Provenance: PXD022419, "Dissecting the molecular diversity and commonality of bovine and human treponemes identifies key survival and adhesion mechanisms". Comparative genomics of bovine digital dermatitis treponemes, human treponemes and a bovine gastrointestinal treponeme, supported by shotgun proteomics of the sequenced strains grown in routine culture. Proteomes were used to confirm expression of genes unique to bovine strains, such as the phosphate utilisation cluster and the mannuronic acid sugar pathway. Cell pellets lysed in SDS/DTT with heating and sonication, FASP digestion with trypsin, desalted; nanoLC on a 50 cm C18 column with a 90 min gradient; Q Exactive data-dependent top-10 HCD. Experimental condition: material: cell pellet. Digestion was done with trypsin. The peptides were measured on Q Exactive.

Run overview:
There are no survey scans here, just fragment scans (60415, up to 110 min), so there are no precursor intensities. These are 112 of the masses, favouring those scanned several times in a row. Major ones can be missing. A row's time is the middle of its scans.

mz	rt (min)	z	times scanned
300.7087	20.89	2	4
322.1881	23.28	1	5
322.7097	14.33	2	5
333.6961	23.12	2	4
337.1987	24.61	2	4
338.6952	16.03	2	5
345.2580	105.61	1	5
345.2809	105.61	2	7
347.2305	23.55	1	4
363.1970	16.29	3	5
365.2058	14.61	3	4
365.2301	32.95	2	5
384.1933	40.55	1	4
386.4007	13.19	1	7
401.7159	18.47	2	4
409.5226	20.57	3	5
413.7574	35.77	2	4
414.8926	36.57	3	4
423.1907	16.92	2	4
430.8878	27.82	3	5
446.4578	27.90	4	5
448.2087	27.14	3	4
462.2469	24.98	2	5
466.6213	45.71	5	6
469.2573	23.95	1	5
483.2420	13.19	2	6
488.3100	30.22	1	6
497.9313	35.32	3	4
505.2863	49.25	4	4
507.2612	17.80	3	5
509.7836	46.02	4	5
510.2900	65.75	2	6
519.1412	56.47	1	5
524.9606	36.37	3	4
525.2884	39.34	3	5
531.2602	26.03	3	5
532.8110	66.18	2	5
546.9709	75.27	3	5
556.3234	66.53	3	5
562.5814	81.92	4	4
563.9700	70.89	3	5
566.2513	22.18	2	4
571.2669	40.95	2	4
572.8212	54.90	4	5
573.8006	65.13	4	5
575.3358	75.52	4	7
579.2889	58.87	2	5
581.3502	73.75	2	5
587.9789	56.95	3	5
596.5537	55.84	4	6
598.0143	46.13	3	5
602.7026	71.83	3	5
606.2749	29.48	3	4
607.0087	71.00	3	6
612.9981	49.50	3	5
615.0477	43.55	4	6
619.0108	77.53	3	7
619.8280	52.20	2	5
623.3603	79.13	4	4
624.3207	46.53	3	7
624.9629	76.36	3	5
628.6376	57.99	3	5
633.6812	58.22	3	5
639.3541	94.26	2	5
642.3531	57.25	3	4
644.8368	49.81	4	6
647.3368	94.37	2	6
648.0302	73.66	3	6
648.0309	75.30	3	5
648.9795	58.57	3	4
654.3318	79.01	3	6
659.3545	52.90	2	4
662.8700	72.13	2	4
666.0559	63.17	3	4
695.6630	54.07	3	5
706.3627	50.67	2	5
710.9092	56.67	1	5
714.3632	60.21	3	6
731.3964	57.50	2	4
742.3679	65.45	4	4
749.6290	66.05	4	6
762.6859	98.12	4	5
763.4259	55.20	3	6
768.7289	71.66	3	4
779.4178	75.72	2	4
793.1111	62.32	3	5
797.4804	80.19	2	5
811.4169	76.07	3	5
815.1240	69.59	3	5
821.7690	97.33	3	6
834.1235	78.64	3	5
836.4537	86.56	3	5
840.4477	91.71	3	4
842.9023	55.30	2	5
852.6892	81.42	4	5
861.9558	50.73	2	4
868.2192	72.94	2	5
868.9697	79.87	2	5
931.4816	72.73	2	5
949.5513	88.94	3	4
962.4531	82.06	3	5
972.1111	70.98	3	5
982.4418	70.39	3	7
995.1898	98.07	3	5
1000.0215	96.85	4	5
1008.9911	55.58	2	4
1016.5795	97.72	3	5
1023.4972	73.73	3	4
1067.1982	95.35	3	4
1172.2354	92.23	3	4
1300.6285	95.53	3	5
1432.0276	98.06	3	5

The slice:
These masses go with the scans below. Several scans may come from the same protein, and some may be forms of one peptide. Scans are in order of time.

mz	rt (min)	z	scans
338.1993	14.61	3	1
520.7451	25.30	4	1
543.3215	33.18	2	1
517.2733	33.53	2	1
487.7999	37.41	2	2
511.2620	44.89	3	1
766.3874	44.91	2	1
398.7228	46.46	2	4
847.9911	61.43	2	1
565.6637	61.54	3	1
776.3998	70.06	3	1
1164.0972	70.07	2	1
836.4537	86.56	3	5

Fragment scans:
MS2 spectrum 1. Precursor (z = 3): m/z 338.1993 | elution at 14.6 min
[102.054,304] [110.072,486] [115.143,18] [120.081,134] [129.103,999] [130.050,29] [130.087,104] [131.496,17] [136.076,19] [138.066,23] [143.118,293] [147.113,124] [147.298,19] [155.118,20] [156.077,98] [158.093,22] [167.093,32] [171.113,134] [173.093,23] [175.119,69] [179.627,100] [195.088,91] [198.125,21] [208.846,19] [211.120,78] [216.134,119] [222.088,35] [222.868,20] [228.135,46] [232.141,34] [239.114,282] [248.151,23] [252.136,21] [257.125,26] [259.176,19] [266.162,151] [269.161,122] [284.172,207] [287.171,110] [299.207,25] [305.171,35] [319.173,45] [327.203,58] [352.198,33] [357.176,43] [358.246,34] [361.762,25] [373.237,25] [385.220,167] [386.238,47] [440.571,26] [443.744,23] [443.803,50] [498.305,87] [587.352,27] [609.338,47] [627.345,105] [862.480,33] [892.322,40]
Peptide candidates:
- SKAVELTHK - 99%
Ions assigned: {"y1-H2O": 129.103, "H immonium": 110.072, "E immonium": 102.054, "y2": 284.172, "y3": 385.220, "y2-H2O": 266.162, "y1": 147.113, "b3-H2O": 269.161, "b2": 216.134, "b3": 287.171, "y5": 627.345, "y1-NH3": 130.087, "y4": 498.305, "b4": 386.238, "y5-H2O": 609.338, "y5-H2O^2": 305.171, "a4": 358.246, "internal-LTH": 352.198, "internal-KAV": 299.207, "b2-H2O": 198.125, "a3": 259.176}

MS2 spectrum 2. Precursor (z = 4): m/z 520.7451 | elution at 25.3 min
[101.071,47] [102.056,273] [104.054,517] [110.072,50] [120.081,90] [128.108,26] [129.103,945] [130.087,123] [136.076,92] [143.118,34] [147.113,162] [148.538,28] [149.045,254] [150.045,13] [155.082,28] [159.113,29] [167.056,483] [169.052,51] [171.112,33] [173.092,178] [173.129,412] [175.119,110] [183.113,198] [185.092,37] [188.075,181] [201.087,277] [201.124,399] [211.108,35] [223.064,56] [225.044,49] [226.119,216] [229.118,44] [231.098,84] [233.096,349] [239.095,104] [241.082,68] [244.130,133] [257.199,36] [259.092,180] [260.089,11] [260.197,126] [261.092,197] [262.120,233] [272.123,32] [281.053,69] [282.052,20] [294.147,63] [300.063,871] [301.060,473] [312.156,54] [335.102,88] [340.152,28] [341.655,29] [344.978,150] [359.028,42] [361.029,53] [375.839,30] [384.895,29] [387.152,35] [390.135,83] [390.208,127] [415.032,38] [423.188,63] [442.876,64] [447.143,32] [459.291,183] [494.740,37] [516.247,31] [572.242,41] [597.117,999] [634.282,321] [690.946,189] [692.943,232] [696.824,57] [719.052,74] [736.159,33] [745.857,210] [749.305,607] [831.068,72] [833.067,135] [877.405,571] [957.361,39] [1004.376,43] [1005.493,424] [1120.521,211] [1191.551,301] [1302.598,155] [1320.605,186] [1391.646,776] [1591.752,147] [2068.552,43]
Peptide candidates:
- MEEVTVAEADKKDDENTR - 99%
Ions assigned: {"y12": 1391.646, "y6": 749.305, "y7": 877.405, "M immonium": 104.054, "y8": 1005.493, "a2": 233.096, "y5": 634.282, "y10": 1191.551, "E immonium": 102.056, "y9": 1120.521, "y13^2": 745.857, "b2": 261.092, "y11": 1320.605, "y11-H2O": 1302.598, "y14": 1591.752, "y3": 390.208, "y1": 175.119, "b3": 390.135, "b5-H2O": 572.242, "y8-NH3^2": 494.740, "internal-AEAD": 387.152, "internal-AEA": 272.123, "precursor-H2O^4": 516.247}

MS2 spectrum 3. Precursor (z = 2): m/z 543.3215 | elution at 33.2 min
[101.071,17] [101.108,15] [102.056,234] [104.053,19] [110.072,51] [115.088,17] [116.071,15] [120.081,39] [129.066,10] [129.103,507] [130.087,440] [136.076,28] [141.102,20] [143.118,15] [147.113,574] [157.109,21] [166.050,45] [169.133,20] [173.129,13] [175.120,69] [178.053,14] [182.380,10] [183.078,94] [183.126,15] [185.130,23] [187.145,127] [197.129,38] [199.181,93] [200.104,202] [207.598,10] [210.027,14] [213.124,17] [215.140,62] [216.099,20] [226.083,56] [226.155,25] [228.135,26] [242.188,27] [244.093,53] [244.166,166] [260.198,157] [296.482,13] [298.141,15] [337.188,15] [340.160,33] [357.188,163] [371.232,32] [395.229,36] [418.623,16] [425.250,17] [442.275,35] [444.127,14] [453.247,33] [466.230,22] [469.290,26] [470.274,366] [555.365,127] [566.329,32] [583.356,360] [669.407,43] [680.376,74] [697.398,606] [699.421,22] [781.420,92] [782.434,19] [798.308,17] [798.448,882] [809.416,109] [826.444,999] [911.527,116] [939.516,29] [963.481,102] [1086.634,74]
Peptide candidates:
- RAEILNEIK - 99%
Ions assigned: {"b7": 826.444, "a7": 798.448, "b6": 697.398, "y1": 147.113, "y1-H2O": 129.103, "y1-NH3": 130.087, "b4": 470.274, "b5": 583.356, "E immonium": 102.056, "b3": 357.188, "y2": 260.198, "a5": 555.365, "y8-H2O": 911.527, "b7-NH3": 809.416, "b6-NH3": 680.376, "internal-NE-H2O": 226.083, "internal-NE": 244.093, "a6": 669.407, "a4": 442.275, "b3-NH3": 340.160, "b4-NH3": 453.247, "b5-NH3": 566.329, "y3-H2O": 371.232, "b8": 939.516, "y2-H2O": 242.188, "internal-LN": 228.135, "internal-NE-CO": 216.099, "K immonium": 101.108}

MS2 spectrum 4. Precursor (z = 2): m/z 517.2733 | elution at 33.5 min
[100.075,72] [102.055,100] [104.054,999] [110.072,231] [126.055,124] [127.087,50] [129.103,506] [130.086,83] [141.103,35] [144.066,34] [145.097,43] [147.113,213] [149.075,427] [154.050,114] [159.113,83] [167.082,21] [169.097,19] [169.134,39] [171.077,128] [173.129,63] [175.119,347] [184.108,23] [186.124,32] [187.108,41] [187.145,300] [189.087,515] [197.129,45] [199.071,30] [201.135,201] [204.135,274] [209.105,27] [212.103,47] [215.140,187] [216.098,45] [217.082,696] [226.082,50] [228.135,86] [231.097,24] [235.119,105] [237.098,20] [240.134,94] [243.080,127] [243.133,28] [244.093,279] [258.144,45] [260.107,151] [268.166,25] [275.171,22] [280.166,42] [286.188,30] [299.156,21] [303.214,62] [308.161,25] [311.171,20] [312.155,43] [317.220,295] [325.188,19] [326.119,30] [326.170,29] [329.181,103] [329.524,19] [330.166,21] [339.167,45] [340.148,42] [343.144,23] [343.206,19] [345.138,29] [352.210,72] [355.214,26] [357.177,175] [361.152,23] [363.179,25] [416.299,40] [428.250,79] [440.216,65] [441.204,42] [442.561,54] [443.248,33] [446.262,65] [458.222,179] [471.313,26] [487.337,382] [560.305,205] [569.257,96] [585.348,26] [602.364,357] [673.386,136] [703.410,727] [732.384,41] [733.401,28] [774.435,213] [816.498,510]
Peptide candidates:
- MQTINELGK - 99%
Ions assigned: {"M immonium": 104.054, "y1-H2O": 129.103, "y3": 317.220, "y2": 204.135, "y7": 774.435, "y1": 147.113, "y5": 560.305, "internal-TINE": 458.222, "internal-INE": 357.177, "b2": 260.107, "y6": 673.386, "b2-NH3": 243.080, "internal-TIN": 329.181, "E immonium": 102.055, "y1-NH3": 130.086, "y4-H2O": 428.250, "y4": 446.262, "internal-INE-H2O": 339.167, "y2-NH3": 187.108, "y2-H2O": 186.124, "b3": 361.152, "b3-H2O": 343.144, "internal-TIN-H2O": 311.171}

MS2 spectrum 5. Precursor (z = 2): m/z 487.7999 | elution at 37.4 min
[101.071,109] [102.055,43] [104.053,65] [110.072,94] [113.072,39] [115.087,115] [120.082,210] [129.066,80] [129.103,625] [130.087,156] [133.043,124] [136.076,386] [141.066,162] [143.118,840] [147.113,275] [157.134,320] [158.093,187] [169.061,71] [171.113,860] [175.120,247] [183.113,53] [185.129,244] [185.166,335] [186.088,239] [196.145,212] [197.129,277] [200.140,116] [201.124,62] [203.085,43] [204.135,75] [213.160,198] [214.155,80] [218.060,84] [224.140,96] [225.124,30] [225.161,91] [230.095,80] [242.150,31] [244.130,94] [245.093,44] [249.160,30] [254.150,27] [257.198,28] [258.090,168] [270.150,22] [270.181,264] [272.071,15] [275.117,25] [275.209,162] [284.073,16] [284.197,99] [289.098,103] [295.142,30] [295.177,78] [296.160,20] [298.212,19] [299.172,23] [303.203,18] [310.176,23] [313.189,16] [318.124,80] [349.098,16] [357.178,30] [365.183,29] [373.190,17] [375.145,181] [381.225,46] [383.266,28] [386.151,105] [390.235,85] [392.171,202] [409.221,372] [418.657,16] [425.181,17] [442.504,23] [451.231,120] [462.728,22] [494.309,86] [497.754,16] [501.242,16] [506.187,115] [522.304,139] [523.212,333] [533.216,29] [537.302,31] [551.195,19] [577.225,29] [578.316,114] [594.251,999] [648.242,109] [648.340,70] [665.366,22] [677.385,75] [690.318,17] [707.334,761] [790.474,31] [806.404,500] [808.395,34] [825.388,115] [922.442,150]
Peptide candidates:
- ALLVSTSVGK - 90%
Ions assigned: {"y1-H2O": 129.103, "a2": 157.134, "y1": 147.113, "b2": 185.129, "y1-NH3": 130.087, "y6": 578.316, "y4": 390.235, "y2": 204.135, "y7": 677.385, "y8": 790.474, "b3": 298.212, "y3": 303.203}
Likely co-fragmented peptide: AVVLAMGC(cam)R, charge 2, m/z 488.76; its peaks: b2 171.113, y1 175.120, b3 270.181, b4 383.266, y3 392.171, y4 523.212, y5 594.251, y6 707.334, y7 806.404

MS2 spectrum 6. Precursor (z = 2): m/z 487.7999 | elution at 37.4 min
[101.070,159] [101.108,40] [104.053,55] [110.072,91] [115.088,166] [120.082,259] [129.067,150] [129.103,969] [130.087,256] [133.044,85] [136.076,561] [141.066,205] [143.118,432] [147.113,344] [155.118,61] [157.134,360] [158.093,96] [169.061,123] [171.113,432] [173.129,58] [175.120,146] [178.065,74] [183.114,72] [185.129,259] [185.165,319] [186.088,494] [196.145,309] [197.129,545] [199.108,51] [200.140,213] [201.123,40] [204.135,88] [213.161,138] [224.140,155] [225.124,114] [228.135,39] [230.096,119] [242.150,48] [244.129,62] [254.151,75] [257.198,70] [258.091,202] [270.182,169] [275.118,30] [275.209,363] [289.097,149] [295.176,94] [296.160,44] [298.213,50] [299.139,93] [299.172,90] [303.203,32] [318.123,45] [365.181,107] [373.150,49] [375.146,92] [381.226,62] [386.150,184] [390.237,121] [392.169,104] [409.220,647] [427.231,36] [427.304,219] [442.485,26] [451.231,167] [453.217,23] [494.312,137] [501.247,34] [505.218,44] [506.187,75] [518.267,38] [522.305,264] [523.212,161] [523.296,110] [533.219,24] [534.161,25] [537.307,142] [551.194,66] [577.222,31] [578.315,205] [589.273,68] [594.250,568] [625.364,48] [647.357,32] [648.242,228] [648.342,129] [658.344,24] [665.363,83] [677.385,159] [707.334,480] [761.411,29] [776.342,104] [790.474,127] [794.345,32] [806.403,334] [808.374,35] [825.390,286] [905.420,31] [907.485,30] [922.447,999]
The same precursor as scan 5 and at about the same time. Shared peaks include scan 5's b3, y1, y2, y3, y4, y6, y7 and y8.
Peptide candidates:
- ALLVSTSVGK - 90%
Ions assigned: {"y1-H2O": 129.103, "a2": 157.134, "y1": 147.113, "b2": 185.129, "y1-NH3": 130.087, "y6": 578.315, "y7": 677.385, "y8": 790.474, "y4": 390.237, "y2": 204.135, "b3": 298.213, "K immonium": 101.108, "y3": 303.203}
Likely co-fragmented peptide: AVVLAMGC(cam)R, charge 2, m/z 488.76; its peaks: b2 171.113, y1 175.120, b3 270.182, y3 392.169, y4 523.212, y5 594.250, y6 707.334, y7 806.403

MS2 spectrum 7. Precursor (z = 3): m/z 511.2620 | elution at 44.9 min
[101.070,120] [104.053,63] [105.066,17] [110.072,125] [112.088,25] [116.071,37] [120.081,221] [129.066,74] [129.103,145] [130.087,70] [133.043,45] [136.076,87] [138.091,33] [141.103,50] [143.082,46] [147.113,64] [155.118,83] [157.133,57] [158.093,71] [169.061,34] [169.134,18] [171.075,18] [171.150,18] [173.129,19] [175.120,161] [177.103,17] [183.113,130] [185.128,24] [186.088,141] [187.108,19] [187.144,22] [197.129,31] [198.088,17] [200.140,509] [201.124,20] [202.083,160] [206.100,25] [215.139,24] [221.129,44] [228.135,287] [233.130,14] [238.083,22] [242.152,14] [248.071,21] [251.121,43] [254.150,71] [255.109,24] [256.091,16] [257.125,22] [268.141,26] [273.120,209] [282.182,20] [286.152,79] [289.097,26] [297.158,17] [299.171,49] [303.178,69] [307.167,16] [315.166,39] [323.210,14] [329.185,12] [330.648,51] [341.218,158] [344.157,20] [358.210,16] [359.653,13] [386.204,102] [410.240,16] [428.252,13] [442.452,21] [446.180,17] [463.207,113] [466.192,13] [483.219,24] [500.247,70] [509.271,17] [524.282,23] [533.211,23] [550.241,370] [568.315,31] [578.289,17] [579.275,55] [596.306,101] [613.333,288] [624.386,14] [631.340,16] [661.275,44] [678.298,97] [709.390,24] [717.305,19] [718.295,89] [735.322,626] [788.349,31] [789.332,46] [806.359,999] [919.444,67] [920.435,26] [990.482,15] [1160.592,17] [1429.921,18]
Peptide candidates:
- NLISNAIAGQSC(cam)QR - 99%
Ions assigned: {"y7": 806.359, "y6": 735.322, "a2": 200.140, "y4": 550.241, "b6": 613.333, "b2": 228.135, "internal-SNA": 273.120, "y1": 175.120, "internal-SN": 202.083, "b3": 341.218, "internal-NA": 186.088, "internal-IS-H2O": 183.113, "Q immonium": 101.070, "y3": 463.207, "internal-ISNA": 386.204, "b6-NH3": 596.306, "y5": 678.298, "y6-NH3": 718.295, "y2-NH3": 286.152, "internal-AG": 129.066, "y1-NH3": 158.093, "y2": 303.178, "y8": 919.444, "internal-AI-CO": 157.133, "y5-H2O^2": 330.648, "internal-NAI": 299.171, "y7-NH3": 789.332, "C(cam) immonium": 133.043, "y5-NH3": 661.275, "internal-ISN": 315.166, "y7-H2O": 788.349, "internal-C(cam)Q": 289.097, "R-NH3 immonium": 112.088, "internal-AI": 185.128, "internal-SNA-H2O": 255.109, "b7-NH3": 709.390, "b5-H2O": 524.282, "y4-NH3": 533.211, "internal-AGQ": 257.125, "internal-SC(cam)": 248.071, "internal-IS": 201.124, "internal-AGQS": 344.157, "internal-IS-CO": 173.129, "y6-H2O": 717.305, "internal-ISN-H2O": 297.158, "y3-NH3": 446.180, "b4-H2O": 410.240, "y9": 990.482, "internal-IAG": 242.152, "b3-H2O": 323.210, "y6-NH3^2": 359.653, "b4": 428.252}

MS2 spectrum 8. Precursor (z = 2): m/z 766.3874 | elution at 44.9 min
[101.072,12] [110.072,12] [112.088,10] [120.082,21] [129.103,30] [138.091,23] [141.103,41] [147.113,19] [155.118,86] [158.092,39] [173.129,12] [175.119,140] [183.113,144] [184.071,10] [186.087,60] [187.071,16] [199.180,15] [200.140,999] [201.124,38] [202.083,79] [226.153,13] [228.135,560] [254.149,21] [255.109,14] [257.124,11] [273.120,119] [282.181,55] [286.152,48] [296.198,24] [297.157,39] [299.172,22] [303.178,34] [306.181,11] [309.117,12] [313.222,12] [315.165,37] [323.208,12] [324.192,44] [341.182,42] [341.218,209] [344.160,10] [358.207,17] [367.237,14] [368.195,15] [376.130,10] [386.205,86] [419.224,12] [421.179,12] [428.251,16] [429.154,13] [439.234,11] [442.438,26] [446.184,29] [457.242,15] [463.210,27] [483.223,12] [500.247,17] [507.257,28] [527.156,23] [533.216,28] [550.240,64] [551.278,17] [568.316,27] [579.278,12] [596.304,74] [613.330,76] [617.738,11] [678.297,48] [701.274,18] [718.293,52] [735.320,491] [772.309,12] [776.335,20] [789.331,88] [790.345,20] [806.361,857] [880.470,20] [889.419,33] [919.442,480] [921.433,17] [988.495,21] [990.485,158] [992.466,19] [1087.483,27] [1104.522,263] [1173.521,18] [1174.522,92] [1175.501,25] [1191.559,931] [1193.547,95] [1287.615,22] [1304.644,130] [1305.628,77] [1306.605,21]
Same neutral mass as scan 7, in a different charge state and at about the same time. The peaks in common include that scan's y2, y3, y4, y5, y6, y7, y8 and y9.
Peptide candidates:
- NLISNAIAGQSC(cam)QR - 99%
Ions assigned: {"a2": 200.140, "y11": 1191.559, "y7": 806.361, "b2": 228.135, "y6": 735.320, "y8": 919.442, "y10": 1104.522, "b3": 341.218, "y9": 990.485, "internal-IS-H2O": 183.113, "y1": 175.119, "y12": 1304.644, "internal-SNA": 273.120, "y11-NH3": 1174.522, "y7-NH3": 789.331, "internal-ISNA": 386.205, "internal-SN": 202.083, "b6": 613.330, "b6-NH3": 596.304, "y4": 550.240, "internal-NA": 186.087, "y6-NH3": 718.293, "y5": 678.297, "y2-NH3": 286.152, "b3-NH3": 324.192, "internal-ISN-H2O": 297.157, "y1-NH3": 158.092, "internal-IS": 201.124, "internal-ISN": 315.165, "y2": 303.178, "y3-NH3": 446.184, "y4-NH3": 533.216, "y3": 463.210, "internal-NAI": 299.172, "y12-NH3": 1287.615, "b4": 428.251, "internal-SNA-H2O": 255.109, "Q immonium": 101.072, "a3": 313.222, "internal-IS-CO": 173.129, "b3-H2O": 323.208, "internal-AGQ": 257.124, "internal-SN-H2O": 184.071, "R-NH3 immonium": 112.088, "internal-QSC(cam)": 376.130}

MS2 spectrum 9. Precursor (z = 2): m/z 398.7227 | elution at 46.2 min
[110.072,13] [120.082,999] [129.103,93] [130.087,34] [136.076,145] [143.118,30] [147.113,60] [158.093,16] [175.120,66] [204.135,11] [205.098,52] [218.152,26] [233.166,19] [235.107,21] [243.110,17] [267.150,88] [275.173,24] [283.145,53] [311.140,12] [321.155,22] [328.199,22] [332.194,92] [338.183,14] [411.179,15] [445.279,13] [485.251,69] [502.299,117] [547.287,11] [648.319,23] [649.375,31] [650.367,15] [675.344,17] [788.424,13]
Peptide candidates:
- FFGIGGAK - 99%
Ions assigned: {"F immonium": 120.082, "y6": 502.299, "y1-H2O": 129.103, "y4": 332.194, "a2": 267.150, "y1": 147.113, "internal-FG": 205.098, "y1-NH3": 130.087, "y7": 649.375, "y2": 218.152, "y3": 275.173, "y5": 445.279}

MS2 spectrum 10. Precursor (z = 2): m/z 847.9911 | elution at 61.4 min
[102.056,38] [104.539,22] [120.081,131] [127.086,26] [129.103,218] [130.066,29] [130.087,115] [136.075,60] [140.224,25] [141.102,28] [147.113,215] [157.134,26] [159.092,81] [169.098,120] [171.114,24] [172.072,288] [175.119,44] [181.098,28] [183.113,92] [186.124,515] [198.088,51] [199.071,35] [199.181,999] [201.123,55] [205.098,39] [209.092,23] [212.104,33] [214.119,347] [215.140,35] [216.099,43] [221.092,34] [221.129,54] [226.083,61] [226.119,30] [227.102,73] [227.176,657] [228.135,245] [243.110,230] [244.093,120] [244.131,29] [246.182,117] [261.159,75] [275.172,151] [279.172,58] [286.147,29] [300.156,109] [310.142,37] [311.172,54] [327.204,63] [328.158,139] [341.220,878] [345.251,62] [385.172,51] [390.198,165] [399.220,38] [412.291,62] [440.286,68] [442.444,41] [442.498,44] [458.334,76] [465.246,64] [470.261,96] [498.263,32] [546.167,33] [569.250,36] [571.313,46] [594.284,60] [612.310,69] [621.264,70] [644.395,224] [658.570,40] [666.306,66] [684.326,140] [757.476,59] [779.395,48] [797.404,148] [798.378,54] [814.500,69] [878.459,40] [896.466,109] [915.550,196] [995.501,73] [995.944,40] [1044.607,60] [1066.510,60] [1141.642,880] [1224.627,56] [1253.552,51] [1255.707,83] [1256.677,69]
Peptide candidates:
- LINVNPETGIGELVVK - 99%
Ions assigned: {"a2": 199.181, "y11": 1141.642, "b3": 341.220, "b2": 227.176, "internal-NV-CO": 186.124, "internal-NV": 214.119, "internal-IN": 228.135, "y6": 644.395, "y1-H2O": 129.103, "y1": 147.113, "y9": 915.550, "y2": 246.182, "y1-NH3": 130.087, "internal-IGE": 300.156, "y12": 1255.707, "y4": 458.334, "internal-PE": 227.102, "y8": 814.500, "b4": 440.286, "internal-INV": 327.204, "a4": 412.291, "y3": 345.251, "y10": 1044.607, "y7": 757.476, "internal-VNP": 311.172, "internal-PETG": 385.172, "E immonium": 102.056, "internal-NP": 212.104, "internal-GI": 171.114, "internal-PE-H2O": 209.092}

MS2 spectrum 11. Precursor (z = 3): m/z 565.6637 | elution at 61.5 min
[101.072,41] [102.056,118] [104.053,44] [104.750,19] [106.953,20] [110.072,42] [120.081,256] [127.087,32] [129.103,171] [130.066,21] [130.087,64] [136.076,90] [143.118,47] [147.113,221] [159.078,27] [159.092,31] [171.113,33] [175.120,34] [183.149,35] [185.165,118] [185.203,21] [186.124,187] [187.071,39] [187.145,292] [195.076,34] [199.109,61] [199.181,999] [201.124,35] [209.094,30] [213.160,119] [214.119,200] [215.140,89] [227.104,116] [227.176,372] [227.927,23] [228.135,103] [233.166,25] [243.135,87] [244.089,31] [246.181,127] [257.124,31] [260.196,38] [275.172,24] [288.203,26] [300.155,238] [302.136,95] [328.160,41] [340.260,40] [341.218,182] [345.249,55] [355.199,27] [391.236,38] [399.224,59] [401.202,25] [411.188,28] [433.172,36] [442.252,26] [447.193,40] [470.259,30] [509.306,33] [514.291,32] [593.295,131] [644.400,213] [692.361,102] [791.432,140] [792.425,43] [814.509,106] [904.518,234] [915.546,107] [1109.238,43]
Same neutral mass as scan 10, in a different charge state and at about the same time. Recurring here: that scan's b2, b3, y1, y2, y3, y6, y8 and y9.
Peptide candidates:
- LINVNPETGIGELVVK - 99%
Ions assigned: {"a2": 199.181, "b2": 227.176, "internal-IGE": 300.155, "y1": 147.113, "y6": 644.400, "b3": 341.218, "y1-H2O": 129.103, "y2": 246.181, "E immonium": 102.056, "y9": 915.546, "y8": 814.509, "internal-GIG": 228.135, "y1-NH3": 130.087, "internal-GELV": 399.224, "y3": 345.249, "internal-NVN": 328.160, "y10-NH3^2": 514.291, "internal-ETGI": 401.202}
Likely co-fragmented peptide: IILVVSDMIK, charge 2, m/z 565.85; its peaks: y2 260.196, b3 340.260, y3 391.236, y5 593.295, y6 692.361, y7 791.432, y8 904.518

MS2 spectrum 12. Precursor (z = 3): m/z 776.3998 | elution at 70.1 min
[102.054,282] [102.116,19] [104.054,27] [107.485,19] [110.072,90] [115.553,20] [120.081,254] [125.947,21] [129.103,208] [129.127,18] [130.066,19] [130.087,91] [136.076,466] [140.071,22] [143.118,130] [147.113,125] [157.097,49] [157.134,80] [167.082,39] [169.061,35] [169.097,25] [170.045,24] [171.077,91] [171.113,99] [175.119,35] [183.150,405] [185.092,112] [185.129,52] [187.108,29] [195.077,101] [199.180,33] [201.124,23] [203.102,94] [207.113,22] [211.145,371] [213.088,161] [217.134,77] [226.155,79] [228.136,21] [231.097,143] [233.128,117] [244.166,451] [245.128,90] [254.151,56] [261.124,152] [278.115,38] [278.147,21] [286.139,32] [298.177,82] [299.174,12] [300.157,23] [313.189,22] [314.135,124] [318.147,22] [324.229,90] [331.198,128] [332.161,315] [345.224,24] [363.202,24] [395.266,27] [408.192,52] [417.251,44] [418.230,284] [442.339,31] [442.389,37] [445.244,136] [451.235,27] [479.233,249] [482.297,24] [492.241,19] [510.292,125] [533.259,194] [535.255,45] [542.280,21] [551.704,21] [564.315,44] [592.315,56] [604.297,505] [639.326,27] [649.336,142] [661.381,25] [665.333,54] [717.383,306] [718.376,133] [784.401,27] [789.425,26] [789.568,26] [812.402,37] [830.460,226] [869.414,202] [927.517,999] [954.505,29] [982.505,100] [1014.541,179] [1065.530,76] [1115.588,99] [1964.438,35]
Peptide candidates:
- FPYAIGYGLTETSPLIADSSPK - 99%
Ions assigned: {"y9": 927.517, "y6": 604.297, "Y immonium": 136.076, "y2": 244.166, "internal-PL-CO": 183.150, "internal-PL": 211.145, "internal-PYA": 332.161, "y7": 717.383, "y4": 418.230, "E immonium": 102.054, "F immonium": 120.081, "b4": 479.233, "y8": 830.460, "y1-H2O": 129.103, "b8": 869.414, "y5": 533.259, "y10": 1014.541, "internal-TE-H2O": 213.088, "internal-PY": 261.124, "internal-TE": 231.097, "b6": 649.336, "internal-PYAI": 445.244, "internal-IG-CO": 143.118, "y3": 331.198, "internal-PLIAD": 510.292, "y1": 147.113, "internal-PY-CO": 233.128, "internal-SP": 185.092, "b9": 982.505, "y11": 1115.588, "internal-IG": 171.113, "internal-TE-CO": 203.102, "y1-NH3": 130.087, "b2": 245.128, "internal-PLI": 324.229, "internal-SPL": 298.177, "internal-AI-CO": 157.134, "y2-H2O": 226.155, "a2": 217.134, "b10-H2O": 1065.530, "b5": 592.315, "internal-PYAIGY": 665.333, "internal-AI": 185.129, "b3": 408.192, "y3-H2O^2": 157.097, "a5": 564.315, "internal-SP-H2O": 167.082, "internal-GYG": 278.115, "b7": 812.402, "internal-TSP": 286.139, "a9": 954.505, "internal-PLIA": 395.266, "a7": 784.401, "a4": 451.235, "internal-IAD": 300.157, "y3-H2O": 313.189}

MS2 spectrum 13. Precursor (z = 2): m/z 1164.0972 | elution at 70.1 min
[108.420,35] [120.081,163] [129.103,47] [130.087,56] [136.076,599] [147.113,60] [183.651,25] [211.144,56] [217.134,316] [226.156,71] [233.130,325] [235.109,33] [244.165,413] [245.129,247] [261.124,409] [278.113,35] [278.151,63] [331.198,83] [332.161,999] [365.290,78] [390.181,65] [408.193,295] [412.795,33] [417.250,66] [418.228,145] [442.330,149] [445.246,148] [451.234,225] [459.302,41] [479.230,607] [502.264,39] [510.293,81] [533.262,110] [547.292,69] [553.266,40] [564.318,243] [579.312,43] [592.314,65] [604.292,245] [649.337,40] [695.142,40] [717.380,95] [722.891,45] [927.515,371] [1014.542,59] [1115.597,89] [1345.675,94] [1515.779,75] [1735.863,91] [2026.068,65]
The same neutral mass as scan 12, at another charge and at about the same time. Shared peaks include scan 12's y3, y4, y5, y6, y7, y9, y10 and y11.
Peptide candidates:
- FPYAIGYGLTETSPLIADSSPK - 99%
Ions assigned: {"internal-PYA": 332.161, "b4": 479.230, "Y immonium": 136.076, "y2": 244.165, "internal-PY": 261.124, "y9": 927.515, "internal-PY-CO": 233.130, "a2": 217.134, "b3": 408.193, "b2": 245.129, "y6": 604.292, "a5": 564.318, "a4": 451.234, "F immonium": 120.081, "internal-PYAI": 445.246, "y4": 418.228, "y5": 533.262, "y7": 717.380, "y13": 1345.675, "y17": 1735.863, "y11": 1115.597, "y3": 331.198, "internal-PLIAD": 510.293, "y15": 1515.779, "y2-H2O": 226.156, "b5": 592.314, "b3-H2O": 390.181, "y1": 147.113, "y10": 1014.542, "y1-NH3": 130.087, "internal-PL": 211.144, "y1-H2O": 129.103, "b6": 649.337, "internal-PYAIG": 502.264, "internal-GYG": 278.113, "internal-YA": 235.109}

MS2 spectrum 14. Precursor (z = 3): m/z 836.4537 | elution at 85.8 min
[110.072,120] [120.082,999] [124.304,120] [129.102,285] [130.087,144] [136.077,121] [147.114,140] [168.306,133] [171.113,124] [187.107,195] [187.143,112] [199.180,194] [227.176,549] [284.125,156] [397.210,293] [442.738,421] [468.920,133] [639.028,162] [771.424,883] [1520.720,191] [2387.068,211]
Peptide candidates: none found

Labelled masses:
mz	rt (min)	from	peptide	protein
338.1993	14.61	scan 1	SKAVELTHK	AMP-binding enzyme (A0A0B7GZZ9)
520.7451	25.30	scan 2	MEEVTVAEADKKDDENTR	AMP-binding enzyme (A0A0B7GZZ9)
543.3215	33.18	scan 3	RAEILNEIK	AMP-binding enzyme (A0A0B7GZZ9)
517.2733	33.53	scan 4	MQTINELGK	AMP-binding enzyme (A0A0B7GZZ9)
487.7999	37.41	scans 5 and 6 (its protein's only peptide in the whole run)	ALLVSTSVGK	IclR family transcriptional regulator (A0A0B7GR57) (rests on one peptide)
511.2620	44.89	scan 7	NLISNAIAGQSC(cam)QR	AMP-binding enzyme (A0A0B7GZZ9)
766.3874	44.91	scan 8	NLISNAIAGQSC(cam)QR	AMP-binding enzyme (A0A0B7GZZ9)
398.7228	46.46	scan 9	FFGIGGAK	AMP-binding enzyme (A0A0B7GZZ9)
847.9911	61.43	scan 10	LINVNPETGIGELVVK	AMP-binding enzyme (A0A0B7GZZ9)
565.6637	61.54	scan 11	LINVNPETGIGELVVK	AMP-binding enzyme (A0A0B7GZZ9)
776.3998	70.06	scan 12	FPYAIGYGLTETSPLIADSSPK	AMP-binding enzyme (A0A0B7GZZ9)
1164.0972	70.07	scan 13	FPYAIGYGLTETSPLIADSSPK	AMP-binding enzyme (A0A0B7GZZ9)
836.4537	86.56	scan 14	unassigned	-

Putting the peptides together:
- Scans 1, 2, 3, 4, 7, 8, 9, 10, 11, 12 and 13: 8 peptides of AMP-binding enzyme (FUT82_16200, A0A0B7GZZ9, Treponema phagedenis). These scans cover residues 1-9, 172-194, 307-314, 328-349, 367-382, 485-502 and 525-533 of its 581 residues.